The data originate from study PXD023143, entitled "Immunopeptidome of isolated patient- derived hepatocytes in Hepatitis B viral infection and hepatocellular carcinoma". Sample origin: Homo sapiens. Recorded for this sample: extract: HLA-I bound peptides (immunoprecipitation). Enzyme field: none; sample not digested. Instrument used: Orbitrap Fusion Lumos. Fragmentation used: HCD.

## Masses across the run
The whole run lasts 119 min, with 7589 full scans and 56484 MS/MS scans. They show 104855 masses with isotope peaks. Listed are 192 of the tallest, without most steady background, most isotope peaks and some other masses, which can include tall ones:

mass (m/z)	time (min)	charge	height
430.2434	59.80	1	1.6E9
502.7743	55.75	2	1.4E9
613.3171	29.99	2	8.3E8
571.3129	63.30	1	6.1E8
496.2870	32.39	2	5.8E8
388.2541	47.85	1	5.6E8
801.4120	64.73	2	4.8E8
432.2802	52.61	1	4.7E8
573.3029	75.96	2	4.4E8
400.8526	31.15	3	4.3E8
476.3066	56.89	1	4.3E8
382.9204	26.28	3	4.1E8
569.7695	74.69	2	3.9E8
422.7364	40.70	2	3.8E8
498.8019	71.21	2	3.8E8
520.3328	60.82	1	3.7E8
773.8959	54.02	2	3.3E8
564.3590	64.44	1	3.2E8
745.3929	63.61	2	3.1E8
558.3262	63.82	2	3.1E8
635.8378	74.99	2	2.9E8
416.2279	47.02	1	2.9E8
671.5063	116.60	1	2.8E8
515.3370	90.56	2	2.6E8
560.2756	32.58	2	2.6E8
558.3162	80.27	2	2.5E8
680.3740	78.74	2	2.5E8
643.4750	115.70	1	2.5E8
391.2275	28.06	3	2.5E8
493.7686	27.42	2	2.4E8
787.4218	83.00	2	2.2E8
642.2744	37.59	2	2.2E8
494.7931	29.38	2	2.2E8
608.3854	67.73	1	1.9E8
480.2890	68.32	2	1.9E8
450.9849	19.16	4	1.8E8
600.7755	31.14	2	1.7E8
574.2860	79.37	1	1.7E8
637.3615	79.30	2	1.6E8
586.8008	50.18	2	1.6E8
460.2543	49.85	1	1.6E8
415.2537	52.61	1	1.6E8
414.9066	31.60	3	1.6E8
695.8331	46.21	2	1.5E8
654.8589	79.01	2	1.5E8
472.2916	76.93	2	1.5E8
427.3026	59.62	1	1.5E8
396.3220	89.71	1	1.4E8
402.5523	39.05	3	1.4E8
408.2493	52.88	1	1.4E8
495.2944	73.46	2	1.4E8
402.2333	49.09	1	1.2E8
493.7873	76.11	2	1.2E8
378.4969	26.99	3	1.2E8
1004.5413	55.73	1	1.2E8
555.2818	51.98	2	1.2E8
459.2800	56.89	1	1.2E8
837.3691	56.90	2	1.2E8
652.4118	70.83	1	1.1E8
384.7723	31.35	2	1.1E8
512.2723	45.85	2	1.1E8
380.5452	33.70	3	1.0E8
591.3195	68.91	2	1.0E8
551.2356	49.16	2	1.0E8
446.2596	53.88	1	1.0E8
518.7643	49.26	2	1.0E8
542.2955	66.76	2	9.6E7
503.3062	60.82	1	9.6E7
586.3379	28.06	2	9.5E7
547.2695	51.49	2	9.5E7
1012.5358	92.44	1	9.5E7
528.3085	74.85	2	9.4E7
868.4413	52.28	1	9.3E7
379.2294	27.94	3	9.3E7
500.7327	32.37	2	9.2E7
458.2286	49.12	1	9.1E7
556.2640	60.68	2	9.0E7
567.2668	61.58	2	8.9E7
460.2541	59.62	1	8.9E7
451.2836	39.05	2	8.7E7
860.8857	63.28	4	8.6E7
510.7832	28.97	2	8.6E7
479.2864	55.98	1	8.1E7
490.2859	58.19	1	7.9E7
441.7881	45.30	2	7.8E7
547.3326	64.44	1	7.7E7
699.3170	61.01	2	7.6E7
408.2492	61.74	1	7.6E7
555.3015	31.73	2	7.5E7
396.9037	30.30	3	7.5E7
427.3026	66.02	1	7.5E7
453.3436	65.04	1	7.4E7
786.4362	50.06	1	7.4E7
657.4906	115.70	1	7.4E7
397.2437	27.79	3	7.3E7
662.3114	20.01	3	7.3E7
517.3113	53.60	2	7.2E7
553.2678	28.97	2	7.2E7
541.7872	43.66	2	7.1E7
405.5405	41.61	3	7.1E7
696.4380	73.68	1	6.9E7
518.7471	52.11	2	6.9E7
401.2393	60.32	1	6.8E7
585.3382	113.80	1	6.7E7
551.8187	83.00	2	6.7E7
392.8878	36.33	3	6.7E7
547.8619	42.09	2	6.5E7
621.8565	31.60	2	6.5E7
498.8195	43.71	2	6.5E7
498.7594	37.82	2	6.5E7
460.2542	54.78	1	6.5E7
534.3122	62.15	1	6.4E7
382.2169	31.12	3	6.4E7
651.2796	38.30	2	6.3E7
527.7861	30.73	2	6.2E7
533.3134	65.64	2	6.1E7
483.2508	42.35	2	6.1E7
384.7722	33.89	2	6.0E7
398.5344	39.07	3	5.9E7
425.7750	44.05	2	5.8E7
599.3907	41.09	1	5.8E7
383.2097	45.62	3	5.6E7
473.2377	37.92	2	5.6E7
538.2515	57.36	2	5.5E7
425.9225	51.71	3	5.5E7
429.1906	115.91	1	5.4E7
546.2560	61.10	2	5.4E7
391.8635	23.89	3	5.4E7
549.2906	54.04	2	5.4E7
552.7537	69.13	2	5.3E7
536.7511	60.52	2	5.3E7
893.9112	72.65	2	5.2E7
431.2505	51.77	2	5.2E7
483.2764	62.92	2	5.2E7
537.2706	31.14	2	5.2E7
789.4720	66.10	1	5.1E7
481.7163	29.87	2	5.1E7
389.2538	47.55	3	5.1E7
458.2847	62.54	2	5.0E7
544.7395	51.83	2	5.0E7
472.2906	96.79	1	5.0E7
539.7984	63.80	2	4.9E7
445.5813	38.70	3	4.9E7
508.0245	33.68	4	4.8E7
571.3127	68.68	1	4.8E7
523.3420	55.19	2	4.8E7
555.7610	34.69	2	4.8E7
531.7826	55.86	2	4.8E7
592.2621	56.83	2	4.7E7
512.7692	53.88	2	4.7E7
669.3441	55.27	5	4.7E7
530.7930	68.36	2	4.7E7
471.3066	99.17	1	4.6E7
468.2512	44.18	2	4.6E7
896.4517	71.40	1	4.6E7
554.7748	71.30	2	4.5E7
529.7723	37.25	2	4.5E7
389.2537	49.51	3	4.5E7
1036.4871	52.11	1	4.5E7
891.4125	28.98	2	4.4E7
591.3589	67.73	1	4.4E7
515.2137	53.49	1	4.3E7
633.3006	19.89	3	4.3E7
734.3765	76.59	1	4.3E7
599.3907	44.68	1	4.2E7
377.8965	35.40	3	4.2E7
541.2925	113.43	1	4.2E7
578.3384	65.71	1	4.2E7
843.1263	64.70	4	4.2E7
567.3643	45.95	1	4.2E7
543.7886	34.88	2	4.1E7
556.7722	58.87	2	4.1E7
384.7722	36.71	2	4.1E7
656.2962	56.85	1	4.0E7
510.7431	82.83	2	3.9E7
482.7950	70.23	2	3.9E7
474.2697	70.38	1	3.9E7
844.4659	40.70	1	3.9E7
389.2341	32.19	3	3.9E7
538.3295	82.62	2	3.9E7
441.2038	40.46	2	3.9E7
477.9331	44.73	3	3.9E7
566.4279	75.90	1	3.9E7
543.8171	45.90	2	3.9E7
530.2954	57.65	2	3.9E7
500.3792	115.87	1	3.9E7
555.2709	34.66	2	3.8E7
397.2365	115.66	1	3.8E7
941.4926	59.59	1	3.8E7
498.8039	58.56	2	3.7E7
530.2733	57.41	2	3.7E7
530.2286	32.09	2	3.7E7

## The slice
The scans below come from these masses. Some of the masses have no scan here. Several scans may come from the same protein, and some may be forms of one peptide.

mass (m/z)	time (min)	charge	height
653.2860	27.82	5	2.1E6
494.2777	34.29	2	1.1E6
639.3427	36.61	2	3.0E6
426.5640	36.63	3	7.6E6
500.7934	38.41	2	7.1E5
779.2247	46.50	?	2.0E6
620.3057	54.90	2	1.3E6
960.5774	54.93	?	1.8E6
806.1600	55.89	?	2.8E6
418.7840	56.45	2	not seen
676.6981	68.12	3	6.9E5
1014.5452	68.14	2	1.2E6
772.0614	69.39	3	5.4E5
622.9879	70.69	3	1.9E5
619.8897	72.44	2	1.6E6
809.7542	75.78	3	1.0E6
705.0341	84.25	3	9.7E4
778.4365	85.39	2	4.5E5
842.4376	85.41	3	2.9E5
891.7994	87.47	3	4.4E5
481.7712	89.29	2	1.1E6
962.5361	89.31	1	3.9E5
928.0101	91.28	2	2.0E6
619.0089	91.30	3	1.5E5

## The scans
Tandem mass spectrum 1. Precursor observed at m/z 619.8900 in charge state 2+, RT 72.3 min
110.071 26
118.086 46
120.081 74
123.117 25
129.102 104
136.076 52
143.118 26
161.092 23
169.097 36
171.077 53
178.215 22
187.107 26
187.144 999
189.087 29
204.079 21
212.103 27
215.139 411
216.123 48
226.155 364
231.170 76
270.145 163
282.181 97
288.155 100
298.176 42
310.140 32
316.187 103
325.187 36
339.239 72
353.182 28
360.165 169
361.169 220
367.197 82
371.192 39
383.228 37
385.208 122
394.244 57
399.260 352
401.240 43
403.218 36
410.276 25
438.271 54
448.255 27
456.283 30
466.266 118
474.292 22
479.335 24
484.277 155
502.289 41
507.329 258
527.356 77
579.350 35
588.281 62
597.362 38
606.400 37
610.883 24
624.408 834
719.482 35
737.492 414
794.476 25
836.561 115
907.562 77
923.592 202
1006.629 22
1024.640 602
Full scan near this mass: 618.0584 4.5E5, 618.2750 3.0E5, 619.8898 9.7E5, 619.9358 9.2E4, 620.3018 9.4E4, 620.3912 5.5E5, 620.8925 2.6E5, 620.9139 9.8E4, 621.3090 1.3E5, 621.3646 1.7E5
Explained peaks: 118.086 y1 +V | 231.170 y2 +L | 399.260 y4 +PA | 527.356 y5 +K | 624.408 y6 +P | 737.492 y7 +L | 836.561 y8 +V | 923.592 y9 +S | 1024.640 y10 +T | 215.139 b2 +TI | 316.187 b3 +T | 403.218 b4 +S | 502.289 b5 +V | 1006.629 y10-H2O | 298.176 b3-H2O | 385.208 b4-H2O | 484.277 b5-H2O | 597.362 b6-H2O | 187.144 a2 | 474.292 a5 | 610.883 precursor-H2O^2 | 161.092 TS-CO internal | 169.097 PA internal | 171.077 TS-H2O internal | 187.107 SV internal | 189.087 TS internal | 226.155 PK internal | 270.145 TSV-H2O internal | 282.181 PAL internal | 288.155 TSV internal | 339.239 LPK internal | 394.244 PKPA internal | 401.240 ITSV internal | 410.276 KPAL internal | 507.329 PKPAL internal
First choice: TITSVLPKPALV
Assignment confidence: 99%
Protein: Carbamoyl-phosphate synthase [ammonia], mitochondrial (CPS1, P31327)

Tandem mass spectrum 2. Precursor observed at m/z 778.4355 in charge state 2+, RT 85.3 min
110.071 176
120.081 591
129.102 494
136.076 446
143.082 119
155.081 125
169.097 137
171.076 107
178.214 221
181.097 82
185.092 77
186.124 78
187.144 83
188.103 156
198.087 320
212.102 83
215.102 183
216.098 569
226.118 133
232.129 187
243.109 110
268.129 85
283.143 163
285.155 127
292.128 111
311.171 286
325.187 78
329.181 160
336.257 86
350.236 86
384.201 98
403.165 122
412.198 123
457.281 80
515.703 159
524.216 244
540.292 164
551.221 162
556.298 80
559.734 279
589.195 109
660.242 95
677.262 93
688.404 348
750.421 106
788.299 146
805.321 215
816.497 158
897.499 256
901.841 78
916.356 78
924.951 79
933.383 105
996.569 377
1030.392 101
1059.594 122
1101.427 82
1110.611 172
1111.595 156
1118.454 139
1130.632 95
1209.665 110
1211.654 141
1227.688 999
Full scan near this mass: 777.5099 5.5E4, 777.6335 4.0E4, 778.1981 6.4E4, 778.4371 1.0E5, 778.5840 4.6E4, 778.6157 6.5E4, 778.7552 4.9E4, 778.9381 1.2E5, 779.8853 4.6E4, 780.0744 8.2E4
Explained peaks: 232.129 y2 +NV | 688.404 y6 | 816.497 y7 +K | 1059.594 y9 +GW | 1130.632 y10 +A | 1227.688 y11 +P | 216.098 b2 +NT | 329.181 b3 +L | 215.102 y2-NH3 | 198.087 b2-H2O | 311.171 b3-H2O | 188.103 a2 | 226.118 PAG internal | 412.198 PAGW internal | 457.281 PLFV internal | 540.292 PAGWK internal | 120.081 imm. F
First choice: NTLPAGWKPLFVNV
Assignment confidence: 99%
Protein: Carbamoyl-phosphate synthase [ammonia], mitochondrial (CPS1, P31327)

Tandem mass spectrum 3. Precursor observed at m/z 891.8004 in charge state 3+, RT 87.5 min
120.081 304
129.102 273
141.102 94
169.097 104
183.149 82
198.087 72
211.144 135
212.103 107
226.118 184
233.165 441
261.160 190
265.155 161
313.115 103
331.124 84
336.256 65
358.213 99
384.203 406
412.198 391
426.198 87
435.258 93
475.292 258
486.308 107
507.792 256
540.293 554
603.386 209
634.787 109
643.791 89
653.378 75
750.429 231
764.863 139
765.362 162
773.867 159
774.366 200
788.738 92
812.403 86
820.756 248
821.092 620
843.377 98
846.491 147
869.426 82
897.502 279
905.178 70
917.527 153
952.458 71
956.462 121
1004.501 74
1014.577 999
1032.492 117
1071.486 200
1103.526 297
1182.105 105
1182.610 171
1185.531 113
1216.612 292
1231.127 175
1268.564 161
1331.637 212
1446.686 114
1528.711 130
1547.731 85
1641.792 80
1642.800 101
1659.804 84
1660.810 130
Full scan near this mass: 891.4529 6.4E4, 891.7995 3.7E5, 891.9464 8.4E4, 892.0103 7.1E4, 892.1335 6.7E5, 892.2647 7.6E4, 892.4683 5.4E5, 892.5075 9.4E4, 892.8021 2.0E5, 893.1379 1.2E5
Explained peaks: 265.155 y2 +FV | 475.292 y4 +PL | 603.386 y5 +K | 846.491 y7 +GW | 917.527 y8 +A | 1014.577 y9 +P | 507.792 y9^2 | 261.160 b2 +FI | 812.403 b7 | 869.426 b8 +G | 1032.492 b9 +Y | 1103.526 b10 +A | 1216.612 b11 +L | 1331.637 b12 +D | 773.867 b14^2 +NT | 1659.804 b15 +L | 1528.711 b14-H2O | 764.863 b14-H2O^2 | 1641.792 b15-H2O | 1642.800 b15-NH3 | 233.165 a2 | 1004.501 a9 | 141.102 PA-CO internal | 169.097 PA internal | 183.149 LP-CO internal | 211.144 LP internal | 226.118 PAG internal | 313.115 DNT-H2O internal | 331.124 DNT internal | 358.213 PLF internal | 412.198 PAGW internal | 486.308 KPLF internal | 540.293 PAGWK internal | 120.081 imm. F | 765.362 b14-H2O^2 isotope | 774.366 b14^2 isotope | 1660.810 b15 isotope
First choice: FITAQNHGYALDNTLPAGWKPLFV
Assignment confidence: 99%
Protein: Carbamoyl-phosphate synthase [ammonia], mitochondrial (CPS1, P31327)

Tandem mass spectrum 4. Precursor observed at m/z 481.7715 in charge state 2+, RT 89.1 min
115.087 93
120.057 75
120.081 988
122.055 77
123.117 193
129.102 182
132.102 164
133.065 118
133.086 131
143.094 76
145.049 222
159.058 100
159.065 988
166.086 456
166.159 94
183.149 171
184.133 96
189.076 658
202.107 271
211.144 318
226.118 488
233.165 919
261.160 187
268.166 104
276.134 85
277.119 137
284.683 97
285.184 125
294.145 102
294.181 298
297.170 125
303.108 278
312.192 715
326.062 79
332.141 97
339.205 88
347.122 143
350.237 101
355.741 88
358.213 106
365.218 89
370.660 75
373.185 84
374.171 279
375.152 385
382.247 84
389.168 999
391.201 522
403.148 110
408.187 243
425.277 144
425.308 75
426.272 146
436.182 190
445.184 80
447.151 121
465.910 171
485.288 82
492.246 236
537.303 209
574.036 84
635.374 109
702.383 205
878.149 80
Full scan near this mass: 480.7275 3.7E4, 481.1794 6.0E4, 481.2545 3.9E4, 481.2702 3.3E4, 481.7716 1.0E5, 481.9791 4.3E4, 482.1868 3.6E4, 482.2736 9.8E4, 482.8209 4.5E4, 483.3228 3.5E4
Explained peaks: 166.086 y1 +F | 294.145 y2 +Q | 391.201 y3 +P | 492.246 y4 +T | 702.383 y6 +PI | 261.160 b2 +FL | 358.213 b3 +P | 276.134 y2-H2O | 277.119 y2-NH3 | 373.185 y3-H2O | 374.171 y3-NH3 | 233.165 a2 | 294.181 PIT-H2O internal | 312.192 PIT internal | 425.277 LPIT internal | 537.303 PITPQ internal | 120.081 imm. F
First choice: FLPITPQF
Assignment confidence: 99%
Protein: Carbamoyl-phosphate synthase [ammonia], mitochondrial (CPS1, P31327)

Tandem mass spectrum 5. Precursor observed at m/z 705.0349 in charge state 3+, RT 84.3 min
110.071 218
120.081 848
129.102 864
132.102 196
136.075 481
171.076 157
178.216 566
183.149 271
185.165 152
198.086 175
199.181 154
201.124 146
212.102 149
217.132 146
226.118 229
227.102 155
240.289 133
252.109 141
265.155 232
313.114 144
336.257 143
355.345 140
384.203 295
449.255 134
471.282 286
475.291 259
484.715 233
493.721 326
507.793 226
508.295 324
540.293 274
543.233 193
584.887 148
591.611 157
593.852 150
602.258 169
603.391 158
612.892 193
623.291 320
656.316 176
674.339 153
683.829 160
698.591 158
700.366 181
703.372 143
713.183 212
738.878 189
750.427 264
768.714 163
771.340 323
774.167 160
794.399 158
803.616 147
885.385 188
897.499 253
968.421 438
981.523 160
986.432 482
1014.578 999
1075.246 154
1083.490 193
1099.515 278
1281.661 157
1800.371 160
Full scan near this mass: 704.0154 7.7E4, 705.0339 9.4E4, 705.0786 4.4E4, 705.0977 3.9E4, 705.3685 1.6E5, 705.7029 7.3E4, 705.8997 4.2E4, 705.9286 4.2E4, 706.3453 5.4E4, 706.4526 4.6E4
Compared with scan 3, the neutral mass is about 560.30 Da lighter. The peaks in common include that scan's y2, y4, y5, y9 and y9^2. Shifted by that mass, divided by the ion's charge: that scan's b7 to 252.109 (b2 here), b10 to 543.233 (b5 here), b11 to 656.316 (b6 here), b12 to 771.340 (b7 here), b14^2 to 493.721 (b9^2 here).
Explained peaks: 265.155 y2 +FV | 475.291 y4 +PL | 603.391 y5 +K | 1014.578 y9 | 507.793 y9^2 | 252.109 b2 +NH | 543.233 b5 +GYA | 656.316 b6 +L | 771.340 b7 +D | 885.385 b8 +N | 986.432 b9 +T | 493.721 b9^2 | 1099.515 b10 +L | 968.421 b9-H2O | 484.715 b9-H2O^2 | 226.118 PAG internal | 540.293 PAGWK internal | 110.071 imm. H | 120.081 imm. F | 136.075 imm. Y
First choice: NHGYALDNTLPAGWKPLFV
Assignment confidence: 99%
Protein: Carbamoyl-phosphate synthase [ammonia], mitochondrial (CPS1, P31327)

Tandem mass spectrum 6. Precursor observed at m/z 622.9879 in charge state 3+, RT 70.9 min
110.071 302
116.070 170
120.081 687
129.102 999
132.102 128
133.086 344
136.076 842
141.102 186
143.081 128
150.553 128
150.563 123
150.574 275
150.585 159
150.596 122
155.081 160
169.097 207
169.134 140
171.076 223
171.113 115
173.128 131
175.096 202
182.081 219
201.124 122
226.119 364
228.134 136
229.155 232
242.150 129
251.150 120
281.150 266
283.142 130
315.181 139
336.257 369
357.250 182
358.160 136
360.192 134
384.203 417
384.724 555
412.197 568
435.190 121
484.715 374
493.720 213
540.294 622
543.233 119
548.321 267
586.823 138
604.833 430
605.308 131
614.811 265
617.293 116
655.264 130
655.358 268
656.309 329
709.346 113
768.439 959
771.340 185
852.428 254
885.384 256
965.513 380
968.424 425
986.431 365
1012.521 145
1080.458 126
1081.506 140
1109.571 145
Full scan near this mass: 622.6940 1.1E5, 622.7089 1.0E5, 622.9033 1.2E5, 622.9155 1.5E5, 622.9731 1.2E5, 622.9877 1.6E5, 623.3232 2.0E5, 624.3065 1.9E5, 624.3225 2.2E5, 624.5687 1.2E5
Relative to scan 5, this peptide measures about 246.14 Da lighter. The peaks in common include that scan's b5, b6, b7, b8, b9 and b9^2. Shifted by that mass, divided by the ion's charge: scan 5's y4 to 229.155 (y2 here), y5 to 357.250 (y3 here), y9 to 768.439 (y7 here), y9^2 to 384.724 (y7^2 here).
Explained peaks: 132.102 y1 +L | 229.155 y2 +P | 357.250 y3 +K | 768.439 y7 | 384.724 y7^2 | 543.233 b5 | 656.309 b6 +L | 771.340 b7 +D | 885.384 b8 +N | 986.431 b9 +T | 493.720 b9^2 | 540.294 y10-NH3^2 | 968.424 b9-H2O | 484.715 b9-H2O^2 | 1081.506 b10-H2O | 226.119 PAG internal | 412.197 PAGW internal | 110.071 imm. H | 136.076 imm. Y
First choice: NHGYALDNTLPAGWKPL
Assignment confidence: 99%
Protein: Carbamoyl-phosphate synthase [ammonia], mitochondrial (CPS1, P31327)

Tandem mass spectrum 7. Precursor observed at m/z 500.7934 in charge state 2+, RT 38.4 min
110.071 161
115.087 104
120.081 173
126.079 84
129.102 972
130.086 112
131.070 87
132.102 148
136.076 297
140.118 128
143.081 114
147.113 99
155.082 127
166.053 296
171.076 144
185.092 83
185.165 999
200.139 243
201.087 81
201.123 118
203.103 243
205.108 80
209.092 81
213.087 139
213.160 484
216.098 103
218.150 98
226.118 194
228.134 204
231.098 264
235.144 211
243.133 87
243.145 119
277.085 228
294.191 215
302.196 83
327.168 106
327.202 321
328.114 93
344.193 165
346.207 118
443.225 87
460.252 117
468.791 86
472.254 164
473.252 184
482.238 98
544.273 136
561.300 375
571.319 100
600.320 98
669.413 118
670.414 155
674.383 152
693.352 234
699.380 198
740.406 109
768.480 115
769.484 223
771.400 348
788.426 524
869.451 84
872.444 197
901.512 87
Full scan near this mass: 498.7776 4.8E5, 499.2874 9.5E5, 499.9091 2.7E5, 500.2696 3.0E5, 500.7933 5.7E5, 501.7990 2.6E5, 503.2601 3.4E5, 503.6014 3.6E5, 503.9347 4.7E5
Explained peaks: 346.207 y3 +KQA | 460.252 y4 +N | 561.300 y5 +T | 674.383 y6 +I | 788.426 y7 +N | 901.512 y8 +L | 213.160 b2 +VL | 327.202 b3 +N | 201.087 y2-NH3 | 443.225 y4-NH3 | 544.273 y5-NH3 | 771.400 y7-NH3 | 185.165 a2 | 344.193 TNK internal | 472.254 TNKQ internal
First choice: VLNITNKQA
Assignment confidence: 99%
Protein: Carbamoyl-phosphate synthase [ammonia], mitochondrial (CPS1, P31327)

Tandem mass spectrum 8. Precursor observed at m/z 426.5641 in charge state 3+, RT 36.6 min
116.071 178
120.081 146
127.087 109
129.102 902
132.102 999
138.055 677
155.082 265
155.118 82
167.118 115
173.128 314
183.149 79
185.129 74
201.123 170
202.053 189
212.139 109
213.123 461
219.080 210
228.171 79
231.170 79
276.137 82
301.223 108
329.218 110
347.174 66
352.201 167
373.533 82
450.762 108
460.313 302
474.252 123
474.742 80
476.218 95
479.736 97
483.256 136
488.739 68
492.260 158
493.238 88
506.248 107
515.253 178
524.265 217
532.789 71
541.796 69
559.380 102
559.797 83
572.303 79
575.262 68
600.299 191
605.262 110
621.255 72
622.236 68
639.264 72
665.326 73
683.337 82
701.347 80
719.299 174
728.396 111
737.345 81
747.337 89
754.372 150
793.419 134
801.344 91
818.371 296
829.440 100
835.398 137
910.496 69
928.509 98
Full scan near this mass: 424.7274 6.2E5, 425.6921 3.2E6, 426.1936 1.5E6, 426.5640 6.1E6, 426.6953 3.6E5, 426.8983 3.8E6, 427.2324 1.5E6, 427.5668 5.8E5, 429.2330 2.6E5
Explained peaks: 132.102 y1 +L | 231.170 y2 +V | 460.313 y4 +KT | 559.380 y5 +V | 219.080 b2 +AM(+15.99) | 347.174 b3 +K | 476.218 b4 +E | 605.262 b5 +E | 719.299 b6 +N | 818.371 b7 +V | 524.265 b9^2 +KT | 155.082 b2-CH4SO | 754.372 b7-CH4SO | 801.344 b7-NH3 | 515.253 b9-H2O^2 | 329.218 VKT internal
First choice: AM(+15.99)KEENVKTVL
Assignment confidence: 99%
Protein: Carbamoyl-phosphate synthase [ammonia], mitochondrial (CPS1, P31327)

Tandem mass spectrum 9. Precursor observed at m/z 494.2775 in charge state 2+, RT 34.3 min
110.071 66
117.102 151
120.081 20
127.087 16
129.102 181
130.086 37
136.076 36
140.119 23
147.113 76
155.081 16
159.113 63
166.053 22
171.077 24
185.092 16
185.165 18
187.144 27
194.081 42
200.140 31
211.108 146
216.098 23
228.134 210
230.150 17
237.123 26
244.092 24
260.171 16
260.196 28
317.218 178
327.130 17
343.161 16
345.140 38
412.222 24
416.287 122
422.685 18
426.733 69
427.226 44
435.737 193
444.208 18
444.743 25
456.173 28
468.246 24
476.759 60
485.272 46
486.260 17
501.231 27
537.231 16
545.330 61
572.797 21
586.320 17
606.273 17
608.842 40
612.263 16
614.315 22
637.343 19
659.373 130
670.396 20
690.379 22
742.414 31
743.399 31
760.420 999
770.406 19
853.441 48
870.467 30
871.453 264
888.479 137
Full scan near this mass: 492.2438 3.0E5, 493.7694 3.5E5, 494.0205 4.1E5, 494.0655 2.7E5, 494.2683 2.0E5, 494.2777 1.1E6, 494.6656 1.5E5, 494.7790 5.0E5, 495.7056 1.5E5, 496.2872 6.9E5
Explained peaks: 147.113 y1 +K | 260.196 y2 +L | 317.218 y3 +G | 416.287 y4 +V | 545.330 y5 +E | 659.373 y6 +N | 760.420 y7 +T | 888.479 y8 +Q | 444.743 y8^2 | 228.134 b2 +VQ | 129.102 y1-H2O | 130.086 y1-NH3 | 742.414 y7-H2O | 743.399 y7-NH3 | 870.467 y8-H2O | 871.453 y8-NH3 | 435.737 y8-H2O^2 | 211.108 b2-NH3 | 200.140 a2 | 485.272 precursor-H2O^2 | 216.098 TN internal | 244.092 NE internal | 327.130 TNE-H2O internal | 343.161 NEV internal | 345.140 TNE internal | 444.208 TNEV internal
First choice: VQTNEVGLK
Assignment confidence: 99%
Protein: Carbamoyl-phosphate synthase [ammonia], mitochondrial (CPS1, P31327)

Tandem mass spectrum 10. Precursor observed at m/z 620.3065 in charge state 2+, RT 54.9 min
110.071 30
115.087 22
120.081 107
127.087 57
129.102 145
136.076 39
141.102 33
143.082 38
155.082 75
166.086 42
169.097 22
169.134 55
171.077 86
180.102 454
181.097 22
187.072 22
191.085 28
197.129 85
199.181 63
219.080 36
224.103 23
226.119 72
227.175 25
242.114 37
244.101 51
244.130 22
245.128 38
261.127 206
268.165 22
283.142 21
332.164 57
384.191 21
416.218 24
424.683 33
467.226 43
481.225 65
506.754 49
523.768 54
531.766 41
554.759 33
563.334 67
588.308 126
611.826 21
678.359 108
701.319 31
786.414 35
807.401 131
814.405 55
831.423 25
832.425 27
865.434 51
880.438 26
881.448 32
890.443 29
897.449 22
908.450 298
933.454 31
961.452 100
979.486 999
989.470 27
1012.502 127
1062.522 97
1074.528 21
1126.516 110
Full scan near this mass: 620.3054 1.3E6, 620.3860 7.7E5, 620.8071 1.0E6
Explained peaks: 166.086 y1 +F | 563.334 y4 +RQL | 678.359 y5 +D | 807.401 y6 +E | 908.450 y7 +T | 979.486 y8 +A | 1126.516 y9 +M(+15.99) | 261.127 b2 +IM(+15.99) | 332.164 b3 +A | 481.225 b8^2 | 1074.528 b9 +L | 890.443 y7-H2O | 1062.522 y9-CH4SO | 554.759 y9-H2O^2 | 197.129 b2-CH4SO | 268.165 b3-CH4SO | 897.449 b8-CH4SO | 588.308 precursor-CH4SO^2 | 191.085 M(+15.99)A-CO internal | 219.080 M(+15.99)A internal | 120.081 imm. F
First choice: IM(+15.99)ATEDRQLF
Assignment confidence: 99%
Protein: Carbamoyl-phosphate synthase [ammonia], mitochondrial (CPS1, P31327)

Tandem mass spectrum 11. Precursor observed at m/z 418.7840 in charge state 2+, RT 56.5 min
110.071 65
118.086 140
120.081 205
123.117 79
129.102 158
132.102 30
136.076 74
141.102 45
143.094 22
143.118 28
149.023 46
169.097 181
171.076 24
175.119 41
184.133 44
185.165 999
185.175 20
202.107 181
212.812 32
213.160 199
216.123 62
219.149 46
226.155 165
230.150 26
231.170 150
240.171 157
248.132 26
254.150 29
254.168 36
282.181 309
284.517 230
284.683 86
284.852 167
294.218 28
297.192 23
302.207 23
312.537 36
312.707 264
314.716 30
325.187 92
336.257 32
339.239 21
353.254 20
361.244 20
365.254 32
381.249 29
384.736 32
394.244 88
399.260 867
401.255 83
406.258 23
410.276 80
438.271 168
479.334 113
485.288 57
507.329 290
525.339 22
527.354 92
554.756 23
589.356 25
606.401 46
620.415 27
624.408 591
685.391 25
Compared with scan 1, this peptide measures about 402.21 Da lighter. Shared peaks include scan 1's y1, y2, y4, y5 and y6.
Explained peaks: 118.086 y1 +V | 231.170 y2 +L | 302.207 y3 +A | 399.260 y4 +P | 527.354 y5 +K | 624.408 y6 +P | 312.707 y6^2 | 213.160 b2 +VL | 606.401 b6 | 381.249 y4-H2O | 185.165 a2 | 141.102 PA-CO internal | 169.097 PA internal | 226.155 PK internal | 282.181 PAL internal | 297.192 KPA internal | 339.239 LPK internal | 394.244 PKPA internal | 410.276 KPAL internal | 507.329 PKPAL internal
First choice: VLPKPALV
Assignment confidence: 99%
Protein: Carbamoyl-phosphate synthase [ammonia], mitochondrial (CPS1, P31327)

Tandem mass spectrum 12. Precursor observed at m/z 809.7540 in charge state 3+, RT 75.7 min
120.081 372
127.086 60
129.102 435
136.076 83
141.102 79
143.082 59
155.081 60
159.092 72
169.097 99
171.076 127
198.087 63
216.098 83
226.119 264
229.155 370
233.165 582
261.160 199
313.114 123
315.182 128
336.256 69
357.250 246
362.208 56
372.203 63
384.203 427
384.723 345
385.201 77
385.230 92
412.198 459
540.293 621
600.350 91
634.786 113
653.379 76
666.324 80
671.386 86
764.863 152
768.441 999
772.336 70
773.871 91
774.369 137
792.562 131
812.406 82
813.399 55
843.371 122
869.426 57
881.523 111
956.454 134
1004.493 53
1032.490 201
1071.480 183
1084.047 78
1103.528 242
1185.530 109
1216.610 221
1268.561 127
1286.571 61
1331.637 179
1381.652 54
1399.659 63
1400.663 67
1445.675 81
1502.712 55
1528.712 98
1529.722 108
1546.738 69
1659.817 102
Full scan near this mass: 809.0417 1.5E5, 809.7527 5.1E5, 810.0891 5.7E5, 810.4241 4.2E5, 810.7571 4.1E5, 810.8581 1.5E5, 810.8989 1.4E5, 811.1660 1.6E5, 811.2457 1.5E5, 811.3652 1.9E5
Compared with scan 3, this peptide measures about 246.14 Da lighter. The peaks in common include that scan's b7, b8, b9, b10, b11, b12, b14^2 and b15. Shifted by that mass: scan 3's y4 to 229.155 (y2 here), y5 to 357.250 (y3 here), y7 to 600.350 (y5 here), y8 to 671.386 (y6 here), y9 to 768.441 (y7 here).
Explained peaks: 229.155 y2 +PL | 357.250 y3 +K | 600.350 y5 +GW | 671.386 y6 +A | 768.441 y7 +P | 384.723 y7^2 | 881.523 y8 +L | 1084.047 y20^2 | 261.160 b2 +FI | 362.208 b3 +T | 812.406 b7 | 869.426 b8 +G | 1032.490 b9 +Y | 1103.528 b10 +A | 1216.610 b11 +L | 1331.637 b12 +D | 666.324 b12^2 | 1445.675 b13 +N | 1546.738 b14 +T | 773.871 b14^2 | 1659.817 b15 +L | 540.293 y10-NH3^2 | 1528.712 b14-H2O | 764.863 b14-H2O^2 | 233.165 a2 | 1004.493 a9 | 141.102 PA-CO internal | 169.097 PA internal | 198.087 NT-H2O internal | 216.098 NT internal | 226.119 PAG internal | 315.182 WK internal | 372.203 GWK internal | 412.198 PAGW internal | 120.081 imm. F | 136.076 imm. Y | 159.092 imm. W | 774.369 b14^2 isotope | 1529.722 b14-H2O isotope
First choice: FITAQNHGYALDNTLPAGWKPL
Assignment confidence: 99%
Protein: Carbamoyl-phosphate synthase [ammonia], mitochondrial (CPS1, P31327)

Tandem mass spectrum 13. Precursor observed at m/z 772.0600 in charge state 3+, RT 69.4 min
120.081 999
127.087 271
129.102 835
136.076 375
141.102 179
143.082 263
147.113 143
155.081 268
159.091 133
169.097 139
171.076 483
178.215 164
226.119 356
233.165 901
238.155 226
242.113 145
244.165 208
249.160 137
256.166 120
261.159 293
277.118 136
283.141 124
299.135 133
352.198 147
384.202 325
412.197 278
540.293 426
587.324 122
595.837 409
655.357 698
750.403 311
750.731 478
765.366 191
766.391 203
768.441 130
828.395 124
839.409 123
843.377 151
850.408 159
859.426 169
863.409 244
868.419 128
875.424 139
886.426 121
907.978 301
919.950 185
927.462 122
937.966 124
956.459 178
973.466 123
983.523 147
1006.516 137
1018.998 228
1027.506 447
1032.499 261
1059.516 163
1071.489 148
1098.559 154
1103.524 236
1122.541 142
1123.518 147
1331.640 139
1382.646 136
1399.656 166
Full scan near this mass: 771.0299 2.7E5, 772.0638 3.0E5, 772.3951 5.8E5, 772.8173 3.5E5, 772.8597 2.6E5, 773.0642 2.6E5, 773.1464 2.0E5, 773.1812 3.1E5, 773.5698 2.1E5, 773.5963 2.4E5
Relative to scan 12, the neutral mass is about 113.08 Da lighter. Shared peaks include that scan's b2, b9, b10 and b12. Moved by the same mass, divided by the ion's charge: that scan's y3 to 244.165 (y2 here), y7 to 655.357 (y6 here), y8 to 768.441 (y7 here), y20^2 to 1027.506 (y19^2 here).
Explained peaks: 244.165 y2 +KP | 655.357 y6 | 768.441 y7 +L | 983.523 y9 +NT | 1098.559 y10 +D | 1027.506 y19^2 | 261.159 b2 +FI | 1032.499 b9 | 1103.524 b10 +A | 1331.640 b12 +LD | 1018.998 y19-NH3^2 | 233.165 a2 | 766.391 precursor-NH3^3 | 226.119 PAG internal | 412.197 PAGW internal | 540.293 PAGWK internal | 120.081 imm. F | 136.076 imm. Y | 159.091 imm. W
First choice: FITAQNHGYALDNTLPAGWKP
Assignment confidence: 90%
Protein: Carbamoyl-phosphate synthase [ammonia], mitochondrial (CPS1, P31327)

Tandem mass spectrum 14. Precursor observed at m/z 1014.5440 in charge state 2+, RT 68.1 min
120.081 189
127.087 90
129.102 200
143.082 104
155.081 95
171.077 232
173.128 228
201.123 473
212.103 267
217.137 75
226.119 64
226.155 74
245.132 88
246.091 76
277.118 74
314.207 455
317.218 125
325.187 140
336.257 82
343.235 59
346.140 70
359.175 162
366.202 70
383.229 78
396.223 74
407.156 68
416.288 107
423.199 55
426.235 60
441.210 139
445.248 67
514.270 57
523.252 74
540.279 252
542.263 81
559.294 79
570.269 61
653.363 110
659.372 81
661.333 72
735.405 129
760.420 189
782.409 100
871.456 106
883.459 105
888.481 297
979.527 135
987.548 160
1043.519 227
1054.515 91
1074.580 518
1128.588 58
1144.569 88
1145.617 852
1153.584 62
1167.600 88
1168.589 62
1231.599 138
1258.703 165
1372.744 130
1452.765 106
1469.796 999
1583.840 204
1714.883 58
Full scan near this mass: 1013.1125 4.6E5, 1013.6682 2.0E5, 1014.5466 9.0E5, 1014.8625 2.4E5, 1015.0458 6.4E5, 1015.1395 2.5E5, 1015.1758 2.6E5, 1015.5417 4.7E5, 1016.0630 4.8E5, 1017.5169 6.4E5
Compared with scan 9, the neutral mass is about 1040.53 Da heavier. Recurring here: that scan's y3, y4, y6, y7 and y8.
Explained peaks: 317.218 y3 +GLK | 416.288 y4 +V | 659.372 y6 +NE | 760.420 y7 +T | 888.481 y8 +Q | 987.548 y9 +V | 1074.580 y10 +S | 1145.617 y11 +A | 1258.703 y12 +I | 1372.744 y13 +N | 1469.796 y14 +P | 735.405 y14^2 | 1583.840 y15 +N | 1714.883 y16 +M | 201.123 b2 +TV | 314.207 b3 +L | 445.248 b4 +M | 559.294 b5 +N | 129.102 y1-H2O | 871.456 y8-NH3 | 1128.588 y11-NH3 | 1452.765 y14-NH3 | 542.263 b5-NH3 | 173.128 a2 | 212.103 NP internal | 217.137 LM-CO internal | 245.132 LM internal | 246.091 MN internal | 325.187 PNI internal | 359.175 LMN internal | 396.223 PNIA internal
First choice: TVLMNPNIASVQTNEVGLK
Assignment confidence: 99%
Protein: Carbamoyl-phosphate synthase [ammonia], mitochondrial (CPS1, P31327)

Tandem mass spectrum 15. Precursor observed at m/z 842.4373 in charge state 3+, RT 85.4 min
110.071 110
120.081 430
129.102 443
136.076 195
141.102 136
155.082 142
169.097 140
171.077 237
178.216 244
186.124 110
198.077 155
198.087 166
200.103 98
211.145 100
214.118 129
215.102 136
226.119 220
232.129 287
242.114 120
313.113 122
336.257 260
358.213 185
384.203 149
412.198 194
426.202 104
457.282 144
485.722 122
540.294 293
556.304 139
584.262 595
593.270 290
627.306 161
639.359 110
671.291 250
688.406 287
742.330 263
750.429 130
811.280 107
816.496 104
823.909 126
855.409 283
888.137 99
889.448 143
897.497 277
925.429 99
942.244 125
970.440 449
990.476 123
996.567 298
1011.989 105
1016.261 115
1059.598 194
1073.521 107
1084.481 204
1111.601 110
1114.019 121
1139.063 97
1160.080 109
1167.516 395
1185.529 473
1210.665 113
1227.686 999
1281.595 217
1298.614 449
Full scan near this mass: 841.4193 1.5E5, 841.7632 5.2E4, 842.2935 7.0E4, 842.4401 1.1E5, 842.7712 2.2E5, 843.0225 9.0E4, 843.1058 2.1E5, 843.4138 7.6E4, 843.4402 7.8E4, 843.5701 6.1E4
Relative to scan 2, this peptide measures about 969.43 Da heavier. Shared peaks include that scan's y2, y6, y7, y9 and y11. Moved by the same mass: scan 2's b2 to 1185.529 (b11 here), b3 to 1298.614 (b12 here).
Explained peaks: 232.129 y2 +NV | 688.406 y6 | 816.496 y7 +K | 1059.598 y9 +GW | 1227.686 y11 +PA | 200.103 b2 +AQ | 671.291 b6 | 742.330 b7 +A | 855.409 b8 +L | 970.440 b9 +D | 485.722 b9^2 | 1084.481 b10 +N | 1185.529 b11 +T | 593.270 b11^2 | 1298.614 b12 +L | 214.118 y2-H2O | 215.102 y2-NH3 | 1210.665 y11-NH3 | 1167.516 b11-H2O | 584.262 b11-H2O^2 | 1281.595 b12-NH3 | 1139.063 b21-NH3^2 | 141.102 PA-CO internal | 169.097 PA internal | 211.145 LP internal | 226.119 PAG internal | 358.213 PLF internal | 412.198 PAGW internal | 457.282 PLFV internal | 540.294 PAGWK internal | 110.071 imm. H | 120.081 imm. F | 136.076 imm. Y
First choice: AQNHGYALDNTLPAGWKPLFVNV
Assignment confidence: 99%
Protein: Carbamoyl-phosphate synthase [ammonia], mitochondrial (CPS1, P31327)

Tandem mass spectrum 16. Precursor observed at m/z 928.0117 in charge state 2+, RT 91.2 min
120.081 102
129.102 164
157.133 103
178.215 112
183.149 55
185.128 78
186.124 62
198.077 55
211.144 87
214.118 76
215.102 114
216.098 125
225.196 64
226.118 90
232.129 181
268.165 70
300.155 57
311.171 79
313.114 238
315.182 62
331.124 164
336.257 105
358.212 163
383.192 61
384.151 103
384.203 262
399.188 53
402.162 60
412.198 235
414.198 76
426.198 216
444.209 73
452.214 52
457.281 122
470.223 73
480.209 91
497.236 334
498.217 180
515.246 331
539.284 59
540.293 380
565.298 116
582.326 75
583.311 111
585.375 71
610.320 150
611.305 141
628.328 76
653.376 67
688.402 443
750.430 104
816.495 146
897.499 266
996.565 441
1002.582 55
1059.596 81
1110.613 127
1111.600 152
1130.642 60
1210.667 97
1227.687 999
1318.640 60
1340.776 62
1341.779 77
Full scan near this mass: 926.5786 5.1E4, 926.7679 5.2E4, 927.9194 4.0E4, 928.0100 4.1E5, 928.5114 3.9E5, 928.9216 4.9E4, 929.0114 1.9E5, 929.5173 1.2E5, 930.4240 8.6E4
Relative to scan 2, the neutral mass is about 299.15 Da heavier. Shared peaks include that scan's y2, y6, y7, y9, y10 and y11. Moved by the same mass: scan 2's b2 to 515.246 (b5 here), b3 to 628.328 (b6 here).
Explained peaks: 232.129 y2 +NV | 688.402 y6 | 816.495 y7 +K | 1002.582 y8 +W | 1059.596 y9 +G | 1130.642 y10 +A | 1227.687 y11 +P | 1340.776 y12 +L | 185.128 b2 +AL | 300.155 b3 +D | 414.198 b4 +N | 515.246 b5 +T | 628.328 b6 +L | 214.118 y2-H2O | 215.102 y2-NH3 | 1210.667 y11-NH3 | 497.236 b5-H2O | 498.217 b5-NH3 | 610.320 b6-H2O | 611.305 b6-NH3 | 157.133 a2 | 183.149 LP-CO internal | 211.144 LP internal | 216.098 NT internal | 226.118 PAG internal | 313.114 DNT-H2O internal | 315.182 WK internal | 331.124 DNT internal | 358.212 PLF internal | 412.198 PAGW internal | 444.209 LDNT internal | 457.281 PLFV internal | 540.293 PAGWK internal | 120.081 imm. F | 1341.779 y12 isotope
First choice: ALDNTLPAGWKPLFVNV
Assignment confidence: 99%
Protein: Carbamoyl-phosphate synthase [ammonia], mitochondrial (CPS1, P31327)

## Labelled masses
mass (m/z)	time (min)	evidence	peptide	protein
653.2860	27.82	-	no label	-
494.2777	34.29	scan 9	VQTNEVGLK	CPS1
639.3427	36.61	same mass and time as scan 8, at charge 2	AM(+15.99)KEENVKTVL	CPS1
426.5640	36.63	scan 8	AM(+15.99)KEENVKTVL	CPS1
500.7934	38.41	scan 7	VLNITNKQA	CPS1
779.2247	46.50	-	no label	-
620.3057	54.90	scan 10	IM(+15.99)ATEDRQLF	CPS1
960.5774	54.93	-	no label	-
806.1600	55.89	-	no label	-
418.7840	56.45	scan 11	VLPKPALV	CPS1
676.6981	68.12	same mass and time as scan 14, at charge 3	TVLMNPNIASVQTNEVGLK	CPS1
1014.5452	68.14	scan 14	TVLMNPNIASVQTNEVGLK	CPS1
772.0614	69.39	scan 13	FITAQNHGYALDNTLPAGWKP	CPS1
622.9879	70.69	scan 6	NHGYALDNTLPAGWKPL	CPS1
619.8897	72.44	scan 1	TITSVLPKPALV	CPS1
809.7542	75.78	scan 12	FITAQNHGYALDNTLPAGWKPL	CPS1
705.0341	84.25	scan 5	NHGYALDNTLPAGWKPLFV	CPS1
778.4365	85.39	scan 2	NTLPAGWKPLFVNV	CPS1
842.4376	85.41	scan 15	AQNHGYALDNTLPAGWKPLFVNV	CPS1
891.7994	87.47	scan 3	FITAQNHGYALDNTLPAGWKPLFV	CPS1
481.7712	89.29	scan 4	FLPITPQF	CPS1
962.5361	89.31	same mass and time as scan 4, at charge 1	FLPITPQF	CPS1
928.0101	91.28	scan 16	ALDNTLPAGWKPLFVNV	CPS1
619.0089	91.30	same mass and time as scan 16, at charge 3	ALDNTLPAGWKPLFVNV	CPS1

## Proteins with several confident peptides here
- Scans 1, 2, 3, 4, 5, 6, 7, 8, 9, 10, 11, 12, 13, 14, 15 and 16: 16 peptides of Carbamoyl-phosphate synthase [ammonia], mitochondrial (CPS1, P31327). These scans cover residues 322-356, 405-416, 451-477, 484-491 and 541-550 of its 1500 residues.